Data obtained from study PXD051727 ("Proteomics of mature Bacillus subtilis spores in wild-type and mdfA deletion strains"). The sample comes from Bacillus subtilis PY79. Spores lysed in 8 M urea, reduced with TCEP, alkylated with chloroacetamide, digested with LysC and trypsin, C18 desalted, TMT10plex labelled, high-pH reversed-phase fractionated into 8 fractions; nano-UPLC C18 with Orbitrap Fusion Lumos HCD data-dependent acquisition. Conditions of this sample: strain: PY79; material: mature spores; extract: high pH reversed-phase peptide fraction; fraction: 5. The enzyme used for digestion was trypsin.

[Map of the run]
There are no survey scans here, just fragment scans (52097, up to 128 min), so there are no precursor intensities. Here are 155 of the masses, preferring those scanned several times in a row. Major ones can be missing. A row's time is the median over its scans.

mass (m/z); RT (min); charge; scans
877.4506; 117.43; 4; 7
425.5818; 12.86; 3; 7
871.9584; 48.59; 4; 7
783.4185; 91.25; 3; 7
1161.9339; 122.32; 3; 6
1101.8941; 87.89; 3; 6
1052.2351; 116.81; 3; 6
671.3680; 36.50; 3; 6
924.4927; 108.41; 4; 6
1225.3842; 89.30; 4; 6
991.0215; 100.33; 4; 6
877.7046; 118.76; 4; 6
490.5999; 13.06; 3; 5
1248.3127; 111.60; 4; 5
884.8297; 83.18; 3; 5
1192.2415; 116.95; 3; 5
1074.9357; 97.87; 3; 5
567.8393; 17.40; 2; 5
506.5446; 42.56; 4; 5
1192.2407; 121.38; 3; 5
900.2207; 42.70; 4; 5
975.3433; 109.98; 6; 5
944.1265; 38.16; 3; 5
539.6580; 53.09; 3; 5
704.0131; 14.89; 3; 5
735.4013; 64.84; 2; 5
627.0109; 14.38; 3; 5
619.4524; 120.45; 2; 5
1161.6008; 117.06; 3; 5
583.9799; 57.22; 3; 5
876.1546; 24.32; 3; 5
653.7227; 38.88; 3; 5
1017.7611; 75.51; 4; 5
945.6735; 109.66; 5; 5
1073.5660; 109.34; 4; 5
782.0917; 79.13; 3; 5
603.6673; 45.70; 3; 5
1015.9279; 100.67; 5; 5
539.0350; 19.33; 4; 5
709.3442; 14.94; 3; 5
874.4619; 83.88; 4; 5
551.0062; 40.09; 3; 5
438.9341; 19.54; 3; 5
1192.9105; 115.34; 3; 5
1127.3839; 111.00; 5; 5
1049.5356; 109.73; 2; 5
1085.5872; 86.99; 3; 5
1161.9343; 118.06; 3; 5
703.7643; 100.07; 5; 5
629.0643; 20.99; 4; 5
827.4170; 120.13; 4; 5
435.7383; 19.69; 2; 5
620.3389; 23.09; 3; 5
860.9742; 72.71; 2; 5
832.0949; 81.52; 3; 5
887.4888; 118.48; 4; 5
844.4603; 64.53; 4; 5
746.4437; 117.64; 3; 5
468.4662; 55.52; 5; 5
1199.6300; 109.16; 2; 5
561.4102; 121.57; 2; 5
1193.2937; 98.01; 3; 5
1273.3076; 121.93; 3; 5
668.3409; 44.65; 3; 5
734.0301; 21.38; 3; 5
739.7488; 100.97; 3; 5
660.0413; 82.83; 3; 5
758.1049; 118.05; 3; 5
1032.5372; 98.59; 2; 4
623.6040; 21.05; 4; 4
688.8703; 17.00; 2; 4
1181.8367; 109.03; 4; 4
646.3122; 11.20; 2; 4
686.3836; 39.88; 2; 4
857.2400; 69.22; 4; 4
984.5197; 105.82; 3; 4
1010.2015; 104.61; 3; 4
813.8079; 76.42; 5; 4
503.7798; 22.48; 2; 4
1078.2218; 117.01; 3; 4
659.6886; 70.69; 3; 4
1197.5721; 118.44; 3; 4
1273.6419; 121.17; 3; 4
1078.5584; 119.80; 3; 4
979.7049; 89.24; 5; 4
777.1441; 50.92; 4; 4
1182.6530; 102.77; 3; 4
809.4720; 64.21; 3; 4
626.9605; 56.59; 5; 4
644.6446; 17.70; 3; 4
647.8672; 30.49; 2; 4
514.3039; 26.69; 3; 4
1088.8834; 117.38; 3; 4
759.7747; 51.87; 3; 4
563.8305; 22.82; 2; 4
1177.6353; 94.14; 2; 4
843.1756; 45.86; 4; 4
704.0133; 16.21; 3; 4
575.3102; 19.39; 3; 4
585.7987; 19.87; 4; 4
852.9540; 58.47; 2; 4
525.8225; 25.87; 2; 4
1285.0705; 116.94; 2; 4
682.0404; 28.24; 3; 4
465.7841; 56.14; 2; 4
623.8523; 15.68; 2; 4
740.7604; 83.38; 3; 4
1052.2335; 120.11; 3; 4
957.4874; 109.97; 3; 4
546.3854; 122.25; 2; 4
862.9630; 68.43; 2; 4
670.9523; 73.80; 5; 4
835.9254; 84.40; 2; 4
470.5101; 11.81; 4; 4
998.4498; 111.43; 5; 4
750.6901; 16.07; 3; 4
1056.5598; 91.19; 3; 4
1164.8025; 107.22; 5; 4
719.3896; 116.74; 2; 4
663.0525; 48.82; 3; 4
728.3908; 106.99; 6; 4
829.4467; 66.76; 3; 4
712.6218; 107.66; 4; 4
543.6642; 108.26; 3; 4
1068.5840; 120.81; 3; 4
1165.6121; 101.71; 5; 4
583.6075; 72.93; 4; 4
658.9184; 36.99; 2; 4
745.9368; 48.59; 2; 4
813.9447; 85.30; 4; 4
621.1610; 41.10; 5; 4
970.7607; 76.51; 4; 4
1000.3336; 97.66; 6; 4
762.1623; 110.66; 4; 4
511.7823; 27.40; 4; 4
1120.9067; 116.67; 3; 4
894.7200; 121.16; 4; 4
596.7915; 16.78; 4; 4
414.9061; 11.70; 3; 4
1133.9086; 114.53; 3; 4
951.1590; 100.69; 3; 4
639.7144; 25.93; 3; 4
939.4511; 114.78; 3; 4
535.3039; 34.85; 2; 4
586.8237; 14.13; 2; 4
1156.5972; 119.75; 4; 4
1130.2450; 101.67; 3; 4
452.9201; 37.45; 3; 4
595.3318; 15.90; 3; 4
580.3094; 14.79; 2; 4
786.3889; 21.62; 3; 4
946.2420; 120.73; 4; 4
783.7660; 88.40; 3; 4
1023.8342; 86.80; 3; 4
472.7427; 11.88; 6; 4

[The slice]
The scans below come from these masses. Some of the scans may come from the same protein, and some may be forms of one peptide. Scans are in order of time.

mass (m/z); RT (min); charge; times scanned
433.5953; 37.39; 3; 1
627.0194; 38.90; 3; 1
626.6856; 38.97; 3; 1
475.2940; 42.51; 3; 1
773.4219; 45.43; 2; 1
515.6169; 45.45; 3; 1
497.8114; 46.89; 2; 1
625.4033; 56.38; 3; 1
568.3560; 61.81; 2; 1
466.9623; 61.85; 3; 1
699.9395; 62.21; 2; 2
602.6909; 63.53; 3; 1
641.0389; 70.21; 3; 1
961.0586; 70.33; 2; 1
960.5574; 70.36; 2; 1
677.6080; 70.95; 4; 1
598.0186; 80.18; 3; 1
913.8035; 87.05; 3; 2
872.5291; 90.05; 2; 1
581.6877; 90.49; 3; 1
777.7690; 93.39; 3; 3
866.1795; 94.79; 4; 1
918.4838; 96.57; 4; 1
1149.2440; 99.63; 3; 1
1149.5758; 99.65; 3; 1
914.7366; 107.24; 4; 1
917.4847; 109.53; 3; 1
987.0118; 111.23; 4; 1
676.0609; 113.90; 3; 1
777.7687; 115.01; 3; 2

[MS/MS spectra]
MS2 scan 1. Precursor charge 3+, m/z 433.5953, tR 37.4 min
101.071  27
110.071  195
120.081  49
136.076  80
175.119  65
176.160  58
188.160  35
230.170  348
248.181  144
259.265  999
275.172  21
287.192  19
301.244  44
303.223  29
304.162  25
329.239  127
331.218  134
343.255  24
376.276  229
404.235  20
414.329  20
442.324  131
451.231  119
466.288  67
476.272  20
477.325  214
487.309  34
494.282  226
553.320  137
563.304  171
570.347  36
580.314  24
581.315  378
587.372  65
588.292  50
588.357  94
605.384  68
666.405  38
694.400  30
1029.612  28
Assignments:
581.315,b3
230.170,whole tag
376.276,y1
494.282,b2
477.325,y2
563.304,b3-H2O
553.320,a3
331.218,b1
588.357,y3-NH3
136.076,immonium Y
605.384,y3
466.288,a2
587.372,y3-H2O
666.405,a4
694.400,b4
303.223,a1
101.071,immonium Q
476.272,b2-H2O
Peptide call: [TMT6plex]-TYSIQTK[TMT6plex] (99%)

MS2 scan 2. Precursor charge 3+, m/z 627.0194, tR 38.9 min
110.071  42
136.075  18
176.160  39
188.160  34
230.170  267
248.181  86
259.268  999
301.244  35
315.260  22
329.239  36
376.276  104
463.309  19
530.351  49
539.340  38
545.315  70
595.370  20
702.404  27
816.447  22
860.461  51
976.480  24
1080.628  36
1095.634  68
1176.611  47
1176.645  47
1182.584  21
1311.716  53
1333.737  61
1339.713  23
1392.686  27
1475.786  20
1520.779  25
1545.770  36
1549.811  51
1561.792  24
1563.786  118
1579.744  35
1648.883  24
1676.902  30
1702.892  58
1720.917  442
Assignments:
230.170,whole tag
376.276,y1
545.315,b3
1333.737,y6
1311.716,a7
1549.811,y8
1176.645,b6
539.340,y2
329.239,b1
301.244,a1
702.404,y3
976.480,y5
1339.713,b7
816.447,y4
136.075,immonium Y
Peptide call: [TMT6plex]-VTDK[TMT6plex]C[Carbamidomethyl]NYYK[TMT6plex] picked at isotope +1 (99%)

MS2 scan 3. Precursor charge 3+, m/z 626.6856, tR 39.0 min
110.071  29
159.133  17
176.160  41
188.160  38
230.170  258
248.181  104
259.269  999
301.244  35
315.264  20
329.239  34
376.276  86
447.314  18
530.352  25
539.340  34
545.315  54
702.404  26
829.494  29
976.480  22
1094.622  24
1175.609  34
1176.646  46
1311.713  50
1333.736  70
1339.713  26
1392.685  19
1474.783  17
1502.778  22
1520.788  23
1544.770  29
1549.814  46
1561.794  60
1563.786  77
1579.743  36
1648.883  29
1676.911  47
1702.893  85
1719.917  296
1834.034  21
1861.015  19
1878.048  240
Assignments:
230.170,whole tag
1878.048,p
376.276,y1
1333.736,y6
545.315,b3
1311.713,a7
1549.814,y8
1176.646,b6
301.244,a1
329.239,b1
539.340,y2
1339.713,b7
702.404,y3
976.480,y5
1502.778,b8
1474.783,a8
Peptide call: [TMT6plex]-VTDK[TMT6plex]C[Carbamidomethyl]NYYK[TMT6plex] (99%)

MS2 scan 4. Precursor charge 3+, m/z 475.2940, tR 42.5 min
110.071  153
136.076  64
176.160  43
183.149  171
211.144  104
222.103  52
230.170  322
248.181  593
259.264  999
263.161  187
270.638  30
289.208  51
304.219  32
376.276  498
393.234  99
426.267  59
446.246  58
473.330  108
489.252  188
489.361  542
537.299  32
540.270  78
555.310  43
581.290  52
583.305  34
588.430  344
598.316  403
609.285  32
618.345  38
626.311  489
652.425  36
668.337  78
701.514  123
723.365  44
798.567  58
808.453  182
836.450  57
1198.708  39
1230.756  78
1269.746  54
Assignments:
489.361,y2
376.276,y1
588.430,y3
230.170,whole tag
701.514,y4
836.450,b5
723.365,b4
Peptide call: [TMT6plex]-MFQSLVIK[TMT6plex] (45%)

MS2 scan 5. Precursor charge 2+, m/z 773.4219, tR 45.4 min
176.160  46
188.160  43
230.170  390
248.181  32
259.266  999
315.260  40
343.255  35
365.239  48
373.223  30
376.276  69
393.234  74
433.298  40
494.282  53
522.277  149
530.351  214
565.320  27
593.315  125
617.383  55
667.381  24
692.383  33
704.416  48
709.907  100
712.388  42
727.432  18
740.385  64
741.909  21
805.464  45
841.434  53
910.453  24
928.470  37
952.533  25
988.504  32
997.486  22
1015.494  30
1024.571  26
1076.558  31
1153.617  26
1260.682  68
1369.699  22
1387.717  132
Assignments:
230.170,whole tag
530.351,y3
522.277,b2
593.315,b3
393.234,b1
376.276,y1
740.385,b4
617.383,y4
841.434,b5
494.282,a2
365.239,a1
704.416,y5
805.464,y6
712.388,a4
433.298,y2
928.470,b6
1015.494,b7
565.320,a3
952.533,y7
910.453,b6-H2O
997.486,b7-H2O
Peptide call: [TMT6plex]-YEAFTSSPGK[TMT6plex] picked at isotope +1 (99%)

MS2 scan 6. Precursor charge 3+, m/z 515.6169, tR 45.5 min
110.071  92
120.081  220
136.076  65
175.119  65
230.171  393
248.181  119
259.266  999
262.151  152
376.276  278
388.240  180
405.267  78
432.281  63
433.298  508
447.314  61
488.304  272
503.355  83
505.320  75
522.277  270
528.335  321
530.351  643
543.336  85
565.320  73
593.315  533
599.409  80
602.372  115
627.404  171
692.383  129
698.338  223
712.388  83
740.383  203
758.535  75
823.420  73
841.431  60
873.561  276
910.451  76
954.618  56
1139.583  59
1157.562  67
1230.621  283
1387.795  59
Assignments:
530.351,y3
593.315,b3
433.298,y2
230.171,whole tag
376.276,y1
522.277,b2
120.081,immonium F
740.383,b4
712.388,a4
910.451,b6-H2O
565.320,a3
823.420,b5-H2O
136.076,immonium Y
841.431,b5
Peptide call: [TMT6plex]-YEAFTSSPGK[TMT6plex] (99%)

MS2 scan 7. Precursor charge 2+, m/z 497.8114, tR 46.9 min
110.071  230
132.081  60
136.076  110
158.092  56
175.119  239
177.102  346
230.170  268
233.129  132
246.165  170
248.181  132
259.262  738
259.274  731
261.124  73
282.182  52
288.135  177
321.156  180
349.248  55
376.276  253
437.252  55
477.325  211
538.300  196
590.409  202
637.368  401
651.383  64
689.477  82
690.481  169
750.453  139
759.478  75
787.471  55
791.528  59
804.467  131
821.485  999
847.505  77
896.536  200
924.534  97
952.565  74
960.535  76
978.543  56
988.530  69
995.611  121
Assignments: no assignments
Peptide call: not identified

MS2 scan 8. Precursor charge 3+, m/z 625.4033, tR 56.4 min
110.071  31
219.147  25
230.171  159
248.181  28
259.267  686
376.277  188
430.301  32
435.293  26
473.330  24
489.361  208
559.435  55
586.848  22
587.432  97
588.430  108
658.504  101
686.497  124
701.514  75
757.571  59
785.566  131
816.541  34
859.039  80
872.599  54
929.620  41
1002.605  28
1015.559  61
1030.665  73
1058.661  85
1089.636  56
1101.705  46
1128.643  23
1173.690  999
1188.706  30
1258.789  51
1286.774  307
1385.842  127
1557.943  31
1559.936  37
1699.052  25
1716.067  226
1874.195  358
Assignments:
1173.690,b7
1874.195,p
1286.774,b8
489.361,y2
376.277,y1
230.171,whole tag
785.566,b3
1385.842,b9
686.497,b2
588.430,y3
658.504,a2
587.432,b1
1058.661,b6
701.514,y4
1030.665,a6
757.571,a3
1089.636,y8
559.435,a1
872.599,b4
929.620,b5
816.541,y5
1188.706,y9
1002.605,y7
Peptide call: [TMT6plex]-K[TMT6plex]VVSGEDLVIK[TMT6plex] (99%)

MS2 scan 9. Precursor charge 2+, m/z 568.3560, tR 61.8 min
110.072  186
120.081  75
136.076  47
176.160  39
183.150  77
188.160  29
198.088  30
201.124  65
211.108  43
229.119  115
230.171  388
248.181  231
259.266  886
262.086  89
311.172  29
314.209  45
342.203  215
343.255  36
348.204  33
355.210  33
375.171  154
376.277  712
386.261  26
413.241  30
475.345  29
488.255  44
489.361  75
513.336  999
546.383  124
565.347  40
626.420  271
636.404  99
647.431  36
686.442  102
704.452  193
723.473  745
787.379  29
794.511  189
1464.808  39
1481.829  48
Assignments: no assignments
Peptide call: no confident match

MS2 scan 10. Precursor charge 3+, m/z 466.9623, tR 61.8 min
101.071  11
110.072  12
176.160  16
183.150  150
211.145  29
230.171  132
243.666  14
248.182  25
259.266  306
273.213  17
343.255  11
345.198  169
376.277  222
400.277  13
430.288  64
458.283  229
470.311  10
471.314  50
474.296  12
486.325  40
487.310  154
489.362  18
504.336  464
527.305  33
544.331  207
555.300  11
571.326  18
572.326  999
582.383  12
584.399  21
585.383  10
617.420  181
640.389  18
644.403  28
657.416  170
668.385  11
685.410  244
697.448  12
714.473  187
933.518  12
Assignments:
572.326,b3
504.336,y2
685.410,b4
458.283,b2
376.277,y1
544.331,a3
714.473,y4
617.420,y3
657.416,a4
345.198,b1
487.310,y2-NH3
183.150,IP-CO internal
230.171,whole tag
430.288,a2
486.325,y2-H2O
211.145,IP internal
697.448,y4-NH3
101.071,immonium Q
668.385,b4-NH3
555.300,b3-NH3
Peptide call: [TMT6plex]-DLNIPIQK[TMT6plex] (99%)

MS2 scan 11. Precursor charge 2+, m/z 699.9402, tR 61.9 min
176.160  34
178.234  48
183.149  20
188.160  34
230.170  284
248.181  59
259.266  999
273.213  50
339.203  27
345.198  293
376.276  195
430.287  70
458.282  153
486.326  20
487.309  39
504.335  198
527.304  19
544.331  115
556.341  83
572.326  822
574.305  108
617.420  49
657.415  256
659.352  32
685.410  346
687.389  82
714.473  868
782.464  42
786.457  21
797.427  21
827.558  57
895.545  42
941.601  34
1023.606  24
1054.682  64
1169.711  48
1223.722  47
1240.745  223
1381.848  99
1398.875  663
Same neutral mass as scan 10, in a different charge state and at about the same time. Shared peaks include that scan's b1, b2, b3, b4, y1, y2, y3 and y4.
Assignments:
714.473,y4
572.326,b3
1398.875,p
685.410,b4
345.198,b1
230.170,whole tag
657.415,a4
504.335,y2
376.276,y1
458.282,b2
544.331,a3
430.287,a2
1054.682,y7
827.558,y5
617.420,y3
782.464,b5
895.545,b6
487.309,y2-NH3
941.601,y6
339.203,PIQ internal
1023.606,b7
486.326,y2-H2O
Peptide call: [TMT6plex]-DLNIPIQK[TMT6plex] (99%)

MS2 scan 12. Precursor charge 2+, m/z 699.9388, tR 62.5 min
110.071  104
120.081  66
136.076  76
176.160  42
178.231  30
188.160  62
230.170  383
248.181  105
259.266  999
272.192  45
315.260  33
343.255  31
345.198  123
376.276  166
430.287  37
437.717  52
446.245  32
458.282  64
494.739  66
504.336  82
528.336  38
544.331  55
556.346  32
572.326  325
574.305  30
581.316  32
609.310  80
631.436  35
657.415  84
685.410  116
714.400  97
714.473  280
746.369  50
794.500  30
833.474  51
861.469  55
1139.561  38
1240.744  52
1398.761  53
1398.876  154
Same neutral mass as scan 10, at another charge. Shared peaks include scan 10's b1, b2, b3, b4, y1, y2 and y4.
Assignments:
230.170,whole tag
572.326,b3
714.473,y4
376.276,y1
1398.876,p
345.198,b1
685.410,b4
657.415,a4
504.336,y2
458.282,b2
544.331,a3
430.287,a2
Peptide call: [TMT6plex]-DLNIPIQK[TMT6plex] (99%)

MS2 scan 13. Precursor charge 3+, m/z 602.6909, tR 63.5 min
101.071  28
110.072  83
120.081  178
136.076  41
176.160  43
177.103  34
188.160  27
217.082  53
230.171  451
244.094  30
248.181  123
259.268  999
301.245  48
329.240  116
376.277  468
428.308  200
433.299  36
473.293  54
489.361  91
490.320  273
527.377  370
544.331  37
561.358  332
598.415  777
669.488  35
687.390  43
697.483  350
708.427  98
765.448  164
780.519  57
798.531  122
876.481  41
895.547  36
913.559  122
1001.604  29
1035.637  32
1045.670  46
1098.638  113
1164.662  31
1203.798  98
Assignments:
598.415,b4
376.277,y1
230.171,whole tag
527.377,b3
697.483,b5
561.358,y3
490.320,y2
428.308,b2
120.081,immonium F
765.448,y5
798.531,b6
913.559,b7
329.240,b1
1098.638,b9
708.427,y4
780.519,b6-H2O
473.293,y2-NH3
217.082,TD internal
301.245,a1
876.481,y6-NH3
544.331,y3-NH3
895.547,b7-H2O
669.488,a5
244.094,DQ internal
101.071,immonium Q
Peptide call: [TMT6plex]-VVVAVTDQGFANK[TMT6plex] (99%)

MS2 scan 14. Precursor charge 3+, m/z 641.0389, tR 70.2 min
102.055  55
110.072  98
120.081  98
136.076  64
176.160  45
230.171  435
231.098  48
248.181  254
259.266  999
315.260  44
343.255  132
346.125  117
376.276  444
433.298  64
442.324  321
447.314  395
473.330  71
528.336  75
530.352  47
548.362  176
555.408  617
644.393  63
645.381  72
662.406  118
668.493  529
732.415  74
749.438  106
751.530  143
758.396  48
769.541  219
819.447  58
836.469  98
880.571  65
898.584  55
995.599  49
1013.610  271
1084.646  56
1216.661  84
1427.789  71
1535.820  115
Assignments:
555.408,b3
668.493,b4
376.276,y1
230.171,whole tag
447.314,y2
442.324,b2
1013.610,b7
769.541,b5
548.362,y3
751.530,b5-H2O
343.255,b1
662.406,y4
346.125,TED internal
749.438,y5
836.469,y6
732.415,y5-NH3
645.381,y4-NH3
880.571,b6-H2O
644.393,y4-H2O
819.447,y6-NH3
1084.646,b8
898.584,b6
102.055,immonium E
995.599,b7-H2O
231.098,TE internal
530.352,y3-H2O
315.260,a1
Peptide call: [TMT6plex]-LVLLTEDASSNTAK[TMT6plex] picked at isotope +1 (99%)

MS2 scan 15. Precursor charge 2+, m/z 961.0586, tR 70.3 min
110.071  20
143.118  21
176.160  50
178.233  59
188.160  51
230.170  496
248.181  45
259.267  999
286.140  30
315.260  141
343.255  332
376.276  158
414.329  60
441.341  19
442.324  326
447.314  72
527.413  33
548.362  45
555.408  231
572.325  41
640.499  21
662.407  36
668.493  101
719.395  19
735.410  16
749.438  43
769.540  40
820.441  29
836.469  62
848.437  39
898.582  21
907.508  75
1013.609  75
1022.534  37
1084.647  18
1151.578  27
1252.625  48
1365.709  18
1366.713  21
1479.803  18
Assignments:
230.170,whole tag
343.255,b1
442.324,b2
555.408,b3
376.276,y1
315.260,a1
668.493,b4
1013.609,b7
907.508,y7
447.314,y2
836.469,y6
414.329,a2
1252.625,y10
548.362,y3
749.438,y5
769.540,b5
1022.534,y8
662.407,y4
527.413,a3
1151.578,y9
640.499,a4
1366.713,y11 M+1
898.582,b6
1084.647,b8
1365.709,y11
Peptide call: [TMT6plex]-LVLLTEDASSNTAK[TMT6plex] picked at isotope +1 (99%)

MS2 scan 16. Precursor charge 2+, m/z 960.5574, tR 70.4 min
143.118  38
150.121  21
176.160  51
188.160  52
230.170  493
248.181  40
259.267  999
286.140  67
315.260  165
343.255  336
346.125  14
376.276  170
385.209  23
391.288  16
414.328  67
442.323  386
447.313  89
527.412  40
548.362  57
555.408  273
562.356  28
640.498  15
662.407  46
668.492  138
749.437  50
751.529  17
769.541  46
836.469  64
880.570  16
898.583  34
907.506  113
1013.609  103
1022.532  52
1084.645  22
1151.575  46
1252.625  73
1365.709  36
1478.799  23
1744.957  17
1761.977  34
Assignments:
230.170,whole tag
442.323,b2
343.255,b1
555.408,b3
376.276,y1
315.260,a1
668.492,b4
907.506,y7
1013.609,b7
447.313,y2
1252.625,y10
414.328,a2
836.469,y6
548.362,y3
1022.532,y8
749.437,y5
1151.575,y9
769.541,b5
662.407,y4
527.412,a3
1365.709,y11
898.583,b6
1478.799,y12
1084.645,b8
751.529,b5-H2O
880.570,b6-H2O
640.498,a4
346.125,TED internal
Peptide call: [TMT6plex]-LVLLTEDASSNTAK[TMT6plex] (99%)

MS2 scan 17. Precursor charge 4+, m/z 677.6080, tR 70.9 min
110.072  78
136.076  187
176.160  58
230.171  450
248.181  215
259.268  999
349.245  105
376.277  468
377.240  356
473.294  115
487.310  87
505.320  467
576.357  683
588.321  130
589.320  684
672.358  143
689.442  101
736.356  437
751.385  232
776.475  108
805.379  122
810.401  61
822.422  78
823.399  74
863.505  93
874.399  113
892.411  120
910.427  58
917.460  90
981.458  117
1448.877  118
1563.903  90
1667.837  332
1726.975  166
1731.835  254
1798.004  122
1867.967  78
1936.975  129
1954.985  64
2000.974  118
Assignments:
589.320,b3
576.357,y3
376.277,y1
505.320,y2
230.171,whole tag
736.356,b4
377.240,b1
1667.837,b11-CH4SO
1731.835,b11
751.385,YDK[TMT6plex]D internal
136.076,immonium Y
1726.975,y11
672.358,b4-CH4SO
588.321,DK[TMT6plex]D internal
1798.004,y12
805.379,b5-H2O
892.411,b6-H2O
1448.877,y9
2000.974,b14-H2O
981.458,b7
473.294,DK[TMT6plex] internal
776.475,y5
349.245,a1
689.442,y4
863.505,y6
917.460,b7-CH4SO
1563.903,y10
487.310,y2-H2O
1954.985,b14-CH4SO
910.427,b6
Peptide call: [TMT6plex]-FPDM[Oxidation]SSAYDK[TMT6plex]DLSSLAEK[TMT6plex] (99%)

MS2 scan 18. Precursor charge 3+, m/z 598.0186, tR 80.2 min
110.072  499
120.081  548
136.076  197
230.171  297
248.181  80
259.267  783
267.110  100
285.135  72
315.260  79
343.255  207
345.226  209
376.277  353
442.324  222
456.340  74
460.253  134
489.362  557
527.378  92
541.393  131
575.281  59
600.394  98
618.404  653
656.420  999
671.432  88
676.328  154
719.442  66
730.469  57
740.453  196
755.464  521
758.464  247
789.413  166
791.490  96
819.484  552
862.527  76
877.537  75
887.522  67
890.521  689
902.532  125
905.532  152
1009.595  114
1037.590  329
Assignments:
656.420,b4
890.521,b6
618.404,y3
489.362,y2
819.484,b5
120.081,immonium F
755.464,y4
110.072,immonium H
376.277,y1
1037.590,b7
230.171,whole tag
442.324,b2
343.255,b1
136.076,immonium Y
541.393,b3
902.532,y5
1009.595,a7
267.110,HE internal
600.394,y3-H2O
791.490,a5
315.260,a1
862.527,a6
285.135,FH internal
Peptide call: [TMT6plex]-LVVDYAFHELK[TMT6plex] (99%)

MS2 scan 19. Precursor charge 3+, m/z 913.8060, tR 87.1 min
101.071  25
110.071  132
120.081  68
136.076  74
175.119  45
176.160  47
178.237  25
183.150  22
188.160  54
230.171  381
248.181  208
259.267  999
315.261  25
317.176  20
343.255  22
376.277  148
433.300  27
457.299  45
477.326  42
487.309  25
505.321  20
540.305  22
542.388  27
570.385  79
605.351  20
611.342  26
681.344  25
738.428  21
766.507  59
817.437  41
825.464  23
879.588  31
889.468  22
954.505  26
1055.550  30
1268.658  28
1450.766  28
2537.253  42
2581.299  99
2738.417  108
Assignments: no assignments
Peptide call: unknown

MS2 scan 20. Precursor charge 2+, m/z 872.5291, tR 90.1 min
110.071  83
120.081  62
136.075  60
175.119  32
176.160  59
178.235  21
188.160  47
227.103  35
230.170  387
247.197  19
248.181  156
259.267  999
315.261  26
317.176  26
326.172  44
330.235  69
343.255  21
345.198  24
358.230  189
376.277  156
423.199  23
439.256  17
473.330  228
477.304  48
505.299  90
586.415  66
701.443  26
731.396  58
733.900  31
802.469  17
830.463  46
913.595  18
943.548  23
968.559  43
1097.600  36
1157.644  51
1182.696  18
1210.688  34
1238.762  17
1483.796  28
Assignments:
230.170,whole tag
473.330,y2
358.230,b1
376.277,y1
505.299,b2
330.235,a1
586.415,y3
120.081,immonium F
731.396,b4
1157.644,b8
477.304,a2
830.463,b5
326.172,PEV internal
701.443,y4
943.548,b6
913.595,y6
439.256,PEVL internal
1238.762,y9
802.469,a5
Peptide call: [TMT6plex]-QFPEVLVDLPK[TMT6plex] picked at isotope +1 (99%)

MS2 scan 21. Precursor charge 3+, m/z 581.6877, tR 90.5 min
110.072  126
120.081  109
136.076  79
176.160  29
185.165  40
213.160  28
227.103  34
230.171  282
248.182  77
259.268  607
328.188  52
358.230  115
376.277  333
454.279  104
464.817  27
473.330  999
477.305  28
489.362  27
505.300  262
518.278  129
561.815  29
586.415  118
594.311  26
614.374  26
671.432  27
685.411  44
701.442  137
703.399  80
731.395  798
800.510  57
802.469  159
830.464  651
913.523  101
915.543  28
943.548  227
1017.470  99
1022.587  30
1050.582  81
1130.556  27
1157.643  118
Assignments:
473.330,y2
731.395,b4
830.464,b5
376.277,y1
230.171,whole tag
505.300,b2
943.548,b6
802.469,a5
701.442,y4
586.415,y3
1157.643,b8
358.230,b1
120.081,immonium F
703.399,a4
800.510,y5
328.188,LVD internal
185.165,VL-CO internal
227.103,PE internal
477.305,a2
213.160,VL internal
Peptide call: [TMT6plex]-QFPEVLVDLPK[TMT6plex] (99%)

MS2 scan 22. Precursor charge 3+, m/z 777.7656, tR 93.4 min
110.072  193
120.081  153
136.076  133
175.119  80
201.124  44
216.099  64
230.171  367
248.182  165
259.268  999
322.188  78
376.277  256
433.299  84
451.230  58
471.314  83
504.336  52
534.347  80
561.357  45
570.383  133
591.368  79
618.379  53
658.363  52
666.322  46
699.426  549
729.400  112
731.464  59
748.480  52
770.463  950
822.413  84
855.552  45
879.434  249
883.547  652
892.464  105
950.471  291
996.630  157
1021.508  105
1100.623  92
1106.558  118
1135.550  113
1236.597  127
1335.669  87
Assignments:
770.463,b6
883.547,b7
699.426,b5
230.171,whole tag
950.471,y9
879.434,y8
996.630,b8
120.081,immonium F
570.383,b4
1236.597,y12
1135.550,y11
1021.508,y10
1335.669,y13
822.413,y7
471.314,b3
175.119,y1
322.188,y2
216.099,TN internal
451.230,y3
666.322,y5
855.552,a7
201.124,VT internal
Peptide call: [TMT6plex]-ALGVEALIVTNAAGGVNTEFR (99%)

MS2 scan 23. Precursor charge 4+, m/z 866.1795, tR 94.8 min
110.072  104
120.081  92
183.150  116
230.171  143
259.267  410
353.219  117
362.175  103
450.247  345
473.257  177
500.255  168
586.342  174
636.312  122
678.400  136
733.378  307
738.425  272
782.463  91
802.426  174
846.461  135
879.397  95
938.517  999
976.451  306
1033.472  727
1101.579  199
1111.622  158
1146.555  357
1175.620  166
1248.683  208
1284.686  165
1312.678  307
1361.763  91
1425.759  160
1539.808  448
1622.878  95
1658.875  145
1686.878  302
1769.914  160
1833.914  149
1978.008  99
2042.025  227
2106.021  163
Assignments:
1033.472,y10
1539.808,b12
1146.555,y11
450.247,y4
1312.678,b10
733.378,b5
976.451,y9
1686.878,b13
2042.025,b17-CH4SO
1248.683,b10-CH4SO
473.257,b3
586.342,b4
1175.620,b9
1284.686,a10
2106.021,b17
1425.759,b11
1769.914,b14-CH4SO
1111.622,b9-CH4SO
1833.914,b14
1658.875,a13
230.171,whole tag
846.461,b6
636.312,y6
110.072,immonium H
1622.878,b13-CH4SO
879.397,y8
120.081,immonium F
782.463,b6-CH4SO
1361.763,b11-CH4SO
Peptide call: [TMT6plex]-AGDLM[Oxidation]IITDHINFM[Oxidation]GTNPLIGPNEADFGAR (99%)

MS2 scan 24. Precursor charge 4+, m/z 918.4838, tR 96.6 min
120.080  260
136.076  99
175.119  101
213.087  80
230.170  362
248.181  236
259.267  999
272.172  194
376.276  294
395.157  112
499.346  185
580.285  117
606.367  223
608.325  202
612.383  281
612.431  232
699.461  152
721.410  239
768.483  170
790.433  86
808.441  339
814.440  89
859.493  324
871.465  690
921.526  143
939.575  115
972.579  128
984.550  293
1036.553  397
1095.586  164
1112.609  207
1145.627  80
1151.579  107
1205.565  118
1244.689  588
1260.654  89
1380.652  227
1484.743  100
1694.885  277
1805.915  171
Assignments:
1244.689,b10
230.170,whole tag
859.493,b6
376.276,y1
1694.885,y13-CH4SO
612.431,b4
606.367,y3
499.346,b3
699.461,b5
972.579,b7
1484.743,y11-CH4SO
1260.654,y9-CH4SO
1145.627,y8-CH4SO
Peptide call: [TMT6plex]-VLGISC[Carbamidomethyl]ISNAAAGILDQPLSHDEVM[Oxidation]EVTEK[TMT6plex] (90%)

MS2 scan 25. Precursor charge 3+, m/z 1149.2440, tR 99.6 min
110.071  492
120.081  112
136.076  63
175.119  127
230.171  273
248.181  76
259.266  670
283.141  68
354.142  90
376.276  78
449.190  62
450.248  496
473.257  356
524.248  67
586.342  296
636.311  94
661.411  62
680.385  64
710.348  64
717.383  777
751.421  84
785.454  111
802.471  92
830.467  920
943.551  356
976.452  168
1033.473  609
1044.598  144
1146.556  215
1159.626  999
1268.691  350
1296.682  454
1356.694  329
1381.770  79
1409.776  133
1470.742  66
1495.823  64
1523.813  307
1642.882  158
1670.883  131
Compared with scan 23, the neutral mass is about 15.98 Da lighter. The peaks in common include scan 23's b3, b4, y4, y6, y9, y10 and y11. Moved by the same mass: scan 23's b5 to 717.383, b6 to 830.467, b9 to 1159.626, b10 to 1296.682, b11 to 1409.776.
Assignments:
1159.626,b9
830.467,b6
717.383,b5
1033.473,y10
450.248,y4
110.071,immonium H
1296.682,b10
943.551,b7
473.257,b3
1268.691,a10
1356.694,y13
1523.813,b12
586.342,b4
230.171,whole tag
1146.556,y11
976.452,y9
1642.882,a13
1044.598,b8
1409.776,b11
1670.883,b13
175.119,y1
120.081,immonium F
636.311,y6
802.471,a6
354.142,TDH internal
1381.770,a11
283.141,y5^2+
1470.742,y14
1495.823,a12
Peptide call: [TMT6plex]-AGDLMIITDHINFM[Oxidation]GTNPLIGPNEADFGAR (99%)

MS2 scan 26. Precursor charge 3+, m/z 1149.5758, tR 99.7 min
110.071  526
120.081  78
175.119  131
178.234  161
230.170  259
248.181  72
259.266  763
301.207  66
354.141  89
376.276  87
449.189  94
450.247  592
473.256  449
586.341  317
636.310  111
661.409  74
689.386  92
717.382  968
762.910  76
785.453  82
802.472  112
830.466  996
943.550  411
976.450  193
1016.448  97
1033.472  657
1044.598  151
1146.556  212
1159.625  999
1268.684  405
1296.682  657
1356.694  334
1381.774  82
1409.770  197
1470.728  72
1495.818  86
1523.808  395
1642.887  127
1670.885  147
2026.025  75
Assignments:
1159.625,b9
830.466,b6
717.382,b5
1033.472,y10
1296.682,b10
450.247,y4
110.071,immonium H
473.256,b3
943.550,b7
1268.684,a10
1523.808,b12
1356.694,y13
586.341,b4
230.170,whole tag
1146.556,y11
1409.770,b11
976.450,y9
1044.598,b8
1670.885,b13
175.119,y1
1642.887,a13
802.472,a6
636.310,y6
1016.448,y10-NH3
689.386,a5
354.141,TDH internal
1495.818,a12
1381.774,a11
120.081,immonium F
2026.025,b17-CH4SO
1470.728,y14
301.207,b1
Peptide call: [TMT6plex]-AGDLMIITDHINFM[Oxidation]GTNPLIGPNEADFGAR picked at isotope +1 (98%)

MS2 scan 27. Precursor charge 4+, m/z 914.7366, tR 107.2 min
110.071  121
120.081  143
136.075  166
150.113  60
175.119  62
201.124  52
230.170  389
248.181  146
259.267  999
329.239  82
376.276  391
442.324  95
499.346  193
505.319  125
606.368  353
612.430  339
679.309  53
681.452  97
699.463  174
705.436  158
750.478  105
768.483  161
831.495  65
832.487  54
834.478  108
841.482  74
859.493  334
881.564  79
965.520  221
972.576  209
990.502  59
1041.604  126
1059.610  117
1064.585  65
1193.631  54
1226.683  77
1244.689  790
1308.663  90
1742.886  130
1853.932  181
Assignments:
1244.689,b10
376.276,y1
230.170,whole tag
606.368,y3
612.430,b4
859.493,b6
965.520,y6
972.576,b7
499.346,b3
1853.932,y14-NH3
699.463,b5
705.436,y4
1742.886,y13
1041.604,b8-H2O
505.319,y2
110.071,immonium H
1059.610,b8
834.478,y5
681.452,b5-H2O
442.324,b2
1308.663,y9
329.239,b1
1226.683,b10-H2O
841.482,b6-H2O
831.495,a6
1064.585,y7
1193.631,y8
679.309,PLSHDE internal
201.124,IS internal
Peptide call: [TMT6plex]-VLGISC[Carbamidomethyl]ISNAAAGILDQPLSHDEVMEVTEK[TMT6plex] picked at isotope +1 (98%)

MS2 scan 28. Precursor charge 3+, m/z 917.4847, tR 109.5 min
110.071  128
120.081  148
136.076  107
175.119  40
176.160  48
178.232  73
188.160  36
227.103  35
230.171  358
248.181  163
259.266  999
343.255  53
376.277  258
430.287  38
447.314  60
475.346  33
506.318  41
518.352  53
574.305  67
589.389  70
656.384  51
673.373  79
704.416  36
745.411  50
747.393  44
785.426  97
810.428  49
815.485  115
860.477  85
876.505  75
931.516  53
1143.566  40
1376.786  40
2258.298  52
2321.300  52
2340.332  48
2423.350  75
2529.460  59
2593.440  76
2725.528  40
Assignments: no assignments
Peptide call: no reliable match

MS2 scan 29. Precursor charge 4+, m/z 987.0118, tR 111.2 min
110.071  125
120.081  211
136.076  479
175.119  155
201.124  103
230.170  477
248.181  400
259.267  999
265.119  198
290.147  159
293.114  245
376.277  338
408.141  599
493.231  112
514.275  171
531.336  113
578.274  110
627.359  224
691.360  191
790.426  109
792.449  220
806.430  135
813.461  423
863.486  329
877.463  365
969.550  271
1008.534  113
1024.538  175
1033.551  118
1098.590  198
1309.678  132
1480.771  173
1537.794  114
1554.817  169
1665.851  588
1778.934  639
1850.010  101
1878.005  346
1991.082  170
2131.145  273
Assignments:
136.076,immonium Y
230.170,whole tag
813.461,y8-CH4SO
877.463,y8
969.550,y10-CH4SO
627.359,y6-CH4SO
120.081,immonium F
1098.590,y11-CH4SO
691.360,y6
514.275,y5-CH4SO
175.119,y1
110.071,immonium H
1033.551,y10
578.274,y5
790.426,y7
Peptide call: [TMT6plex]-YEDIPEFPVSTVEGHAGQLVLGTLEGVSVIAM[Oxidation]QGR picked at isotope +1 (50%); or [TMT6plex]-YEDIPEFPVSTVEGHAGQ[Deamidated]LVLGTLEGVSVIAM[Oxidation]QGR (5%)
Deamidation and a 13C precursor both add about 1 Da.

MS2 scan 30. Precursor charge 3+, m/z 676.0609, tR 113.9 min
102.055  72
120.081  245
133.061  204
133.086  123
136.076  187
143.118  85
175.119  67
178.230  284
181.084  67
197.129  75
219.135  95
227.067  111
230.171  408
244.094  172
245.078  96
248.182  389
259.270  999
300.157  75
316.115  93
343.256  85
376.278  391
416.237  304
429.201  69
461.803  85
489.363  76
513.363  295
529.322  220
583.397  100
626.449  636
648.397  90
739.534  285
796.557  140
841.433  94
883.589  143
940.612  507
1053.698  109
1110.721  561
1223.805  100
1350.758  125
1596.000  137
Assignments:
626.449,b4
1110.721,b10
940.612,b8
230.171,whole tag
513.363,b3
739.534,b5
133.061,y1
244.094,y2-H2O
883.589,b7
796.557,b6
1053.698,b9
1223.805,b11
245.078,y2-NH3
316.115,ADE internal
343.256,b1
300.157,LAD internal
102.055,immonium E
429.201,LADE internal
Peptide call: [TMT6plex]-IGLILGSGLGILADEIEN (99%)

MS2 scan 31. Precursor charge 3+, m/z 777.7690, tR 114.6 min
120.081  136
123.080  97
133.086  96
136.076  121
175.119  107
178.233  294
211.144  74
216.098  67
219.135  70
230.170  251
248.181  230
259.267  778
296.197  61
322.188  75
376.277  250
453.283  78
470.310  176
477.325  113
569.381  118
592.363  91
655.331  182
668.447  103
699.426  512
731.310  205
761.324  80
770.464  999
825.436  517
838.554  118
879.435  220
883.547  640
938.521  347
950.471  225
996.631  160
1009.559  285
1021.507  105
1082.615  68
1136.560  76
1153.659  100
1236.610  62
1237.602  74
Same precursor as scan 22, but 21 min later. Shared peaks include that scan's b7, b8, y1, y2, y8, y9, y10 and y12.
Assignments:
770.464,b6
883.547,b7
699.426,b5
230.170,whole tag
950.471,y9
879.435,y8
996.631,b8
120.081,immonium F
175.119,y1
1021.507,y10
322.188,y2
1236.610,y12
Peptide call: [TMT6plex]-ALGVEALIVTNAAGGVNTEFR (99%)
Likely interfering peptide: [TMT6plex]-FYDIGIAVAADEGLVVPVVR/3 at m/z 778.11, with y4 470.310, y5 569.381, b3 655.331, y6 668.447, b5 825.436, y8 838.554, b6 938.521, b7 1009.559, y11 1153.659

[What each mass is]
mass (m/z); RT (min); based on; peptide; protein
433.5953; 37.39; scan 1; [TMT6plex]-TYSIQTK[TMT6plex]; yfhB
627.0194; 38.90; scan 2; [TMT6plex]-VTDK[TMT6plex]C[Carbamidomethyl]NYYK[TMT6plex] picked at isotope +1; rulQ
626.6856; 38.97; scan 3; [TMT6plex]-VTDK[TMT6plex]C[Carbamidomethyl]NYYK[TMT6plex]; rulQ
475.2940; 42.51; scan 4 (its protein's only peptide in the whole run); [TMT6plex]-MFQSLVIK[TMT6plex] (only a guess); Uncharacterized protein (A0A0D1KDT1), if the peptide is right (rests on one peptide)
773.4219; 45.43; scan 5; [TMT6plex]-YEAFTSSPGK[TMT6plex] picked at isotope +1; yfhB
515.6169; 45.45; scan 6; [TMT6plex]-YEAFTSSPGK[TMT6plex]; yfhB
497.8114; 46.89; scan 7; not assigned; -
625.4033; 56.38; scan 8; [TMT6plex]-K[TMT6plex]VVSGEDLVIK[TMT6plex]; rulQ
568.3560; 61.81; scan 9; not assigned; -
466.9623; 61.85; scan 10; [TMT6plex]-DLNIPIQK[TMT6plex]; punA
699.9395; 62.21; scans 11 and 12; [TMT6plex]-DLNIPIQK[TMT6plex]; punA
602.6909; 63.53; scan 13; [TMT6plex]-VVVAVTDQGFANK[TMT6plex]; rulQ
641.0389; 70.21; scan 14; [TMT6plex]-LVLLTEDASSNTAK[TMT6plex] picked at isotope +1; rulQ
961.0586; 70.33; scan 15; [TMT6plex]-LVLLTEDASSNTAK[TMT6plex] picked at isotope +1; rulQ
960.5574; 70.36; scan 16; [TMT6plex]-LVLLTEDASSNTAK[TMT6plex]; rulQ
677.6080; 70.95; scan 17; [TMT6plex]-FPDM[Oxidation]SSAYDK[TMT6plex]DLSSLAEK[TMT6plex]; punA
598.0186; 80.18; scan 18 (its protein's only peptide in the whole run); [TMT6plex]-LVVDYAFHELK[TMT6plex]; yjcK (rests on one peptide)
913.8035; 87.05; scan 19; not assigned; -
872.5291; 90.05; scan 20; [TMT6plex]-QFPEVLVDLPK[TMT6plex] picked at isotope +1; yfhB
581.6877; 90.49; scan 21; [TMT6plex]-QFPEVLVDLPK[TMT6plex]; yfhB
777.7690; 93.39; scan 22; [TMT6plex]-ALGVEALIVTNAAGGVNTEFR; punA
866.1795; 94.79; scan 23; [TMT6plex]-AGDLM[Oxidation]IITDHINFM[Oxidation]GTNPLIGPNEADFGAR; punA
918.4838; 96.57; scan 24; [TMT6plex]-VLGISC[Carbamidomethyl]ISNAAAGILDQPLSHDEVM[Oxidation]EVTEK[TMT6plex]; punA
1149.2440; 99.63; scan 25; [TMT6plex]-AGDLMIITDHINFM[Oxidation]GTNPLIGPNEADFGAR; punA
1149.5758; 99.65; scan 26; [TMT6plex]-AGDLMIITDHINFM[Oxidation]GTNPLIGPNEADFGAR picked at isotope +1; punA
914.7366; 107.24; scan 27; [TMT6plex]-VLGISC[Carbamidomethyl]ISNAAAGILDQPLSHDEVMEVTEK[TMT6plex] picked at isotope +1; punA
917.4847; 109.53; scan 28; not assigned; -
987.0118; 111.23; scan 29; [TMT6plex]-YEDIPEFPVSTVEGHAGQLVLGTLEGVSVIAM[Oxidation]QGR picked at isotope +1 (uncertain); punA, if the peptide is right
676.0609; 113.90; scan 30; [TMT6plex]-IGLILGSGLGILADEIEN; punA
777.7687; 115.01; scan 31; [TMT6plex]-ALGVEALIVTNAAGGVNTEFR; punA

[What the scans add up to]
- Scans 1, 5, 6, 20 and 21: 3 peptides of Uncharacterized isomerase YfhB (yfhB, O31570). These scans cover residues 9-18, 95-101 and 183-193 of its 293 residues.
- Scans 2, 3, 8, 13, 14, 15 and 16: 4 peptides of RNA-binding protein YlxQ (rulQ, P32729). These scans cover residues 18-28, 37-50, 52-60 and 82-94 of its 100 residues.
- Scans 10, 11, 12, 17, 22, 23, 24, 25, 26, 27, 30 and 31: 6 peptides of Purine nucleoside phosphorylase 1 (punA, P46354). These scans cover residues 22-39, 100-168, 172-179 and 225-254 of its 271 residues. Scan 29 may belong here too.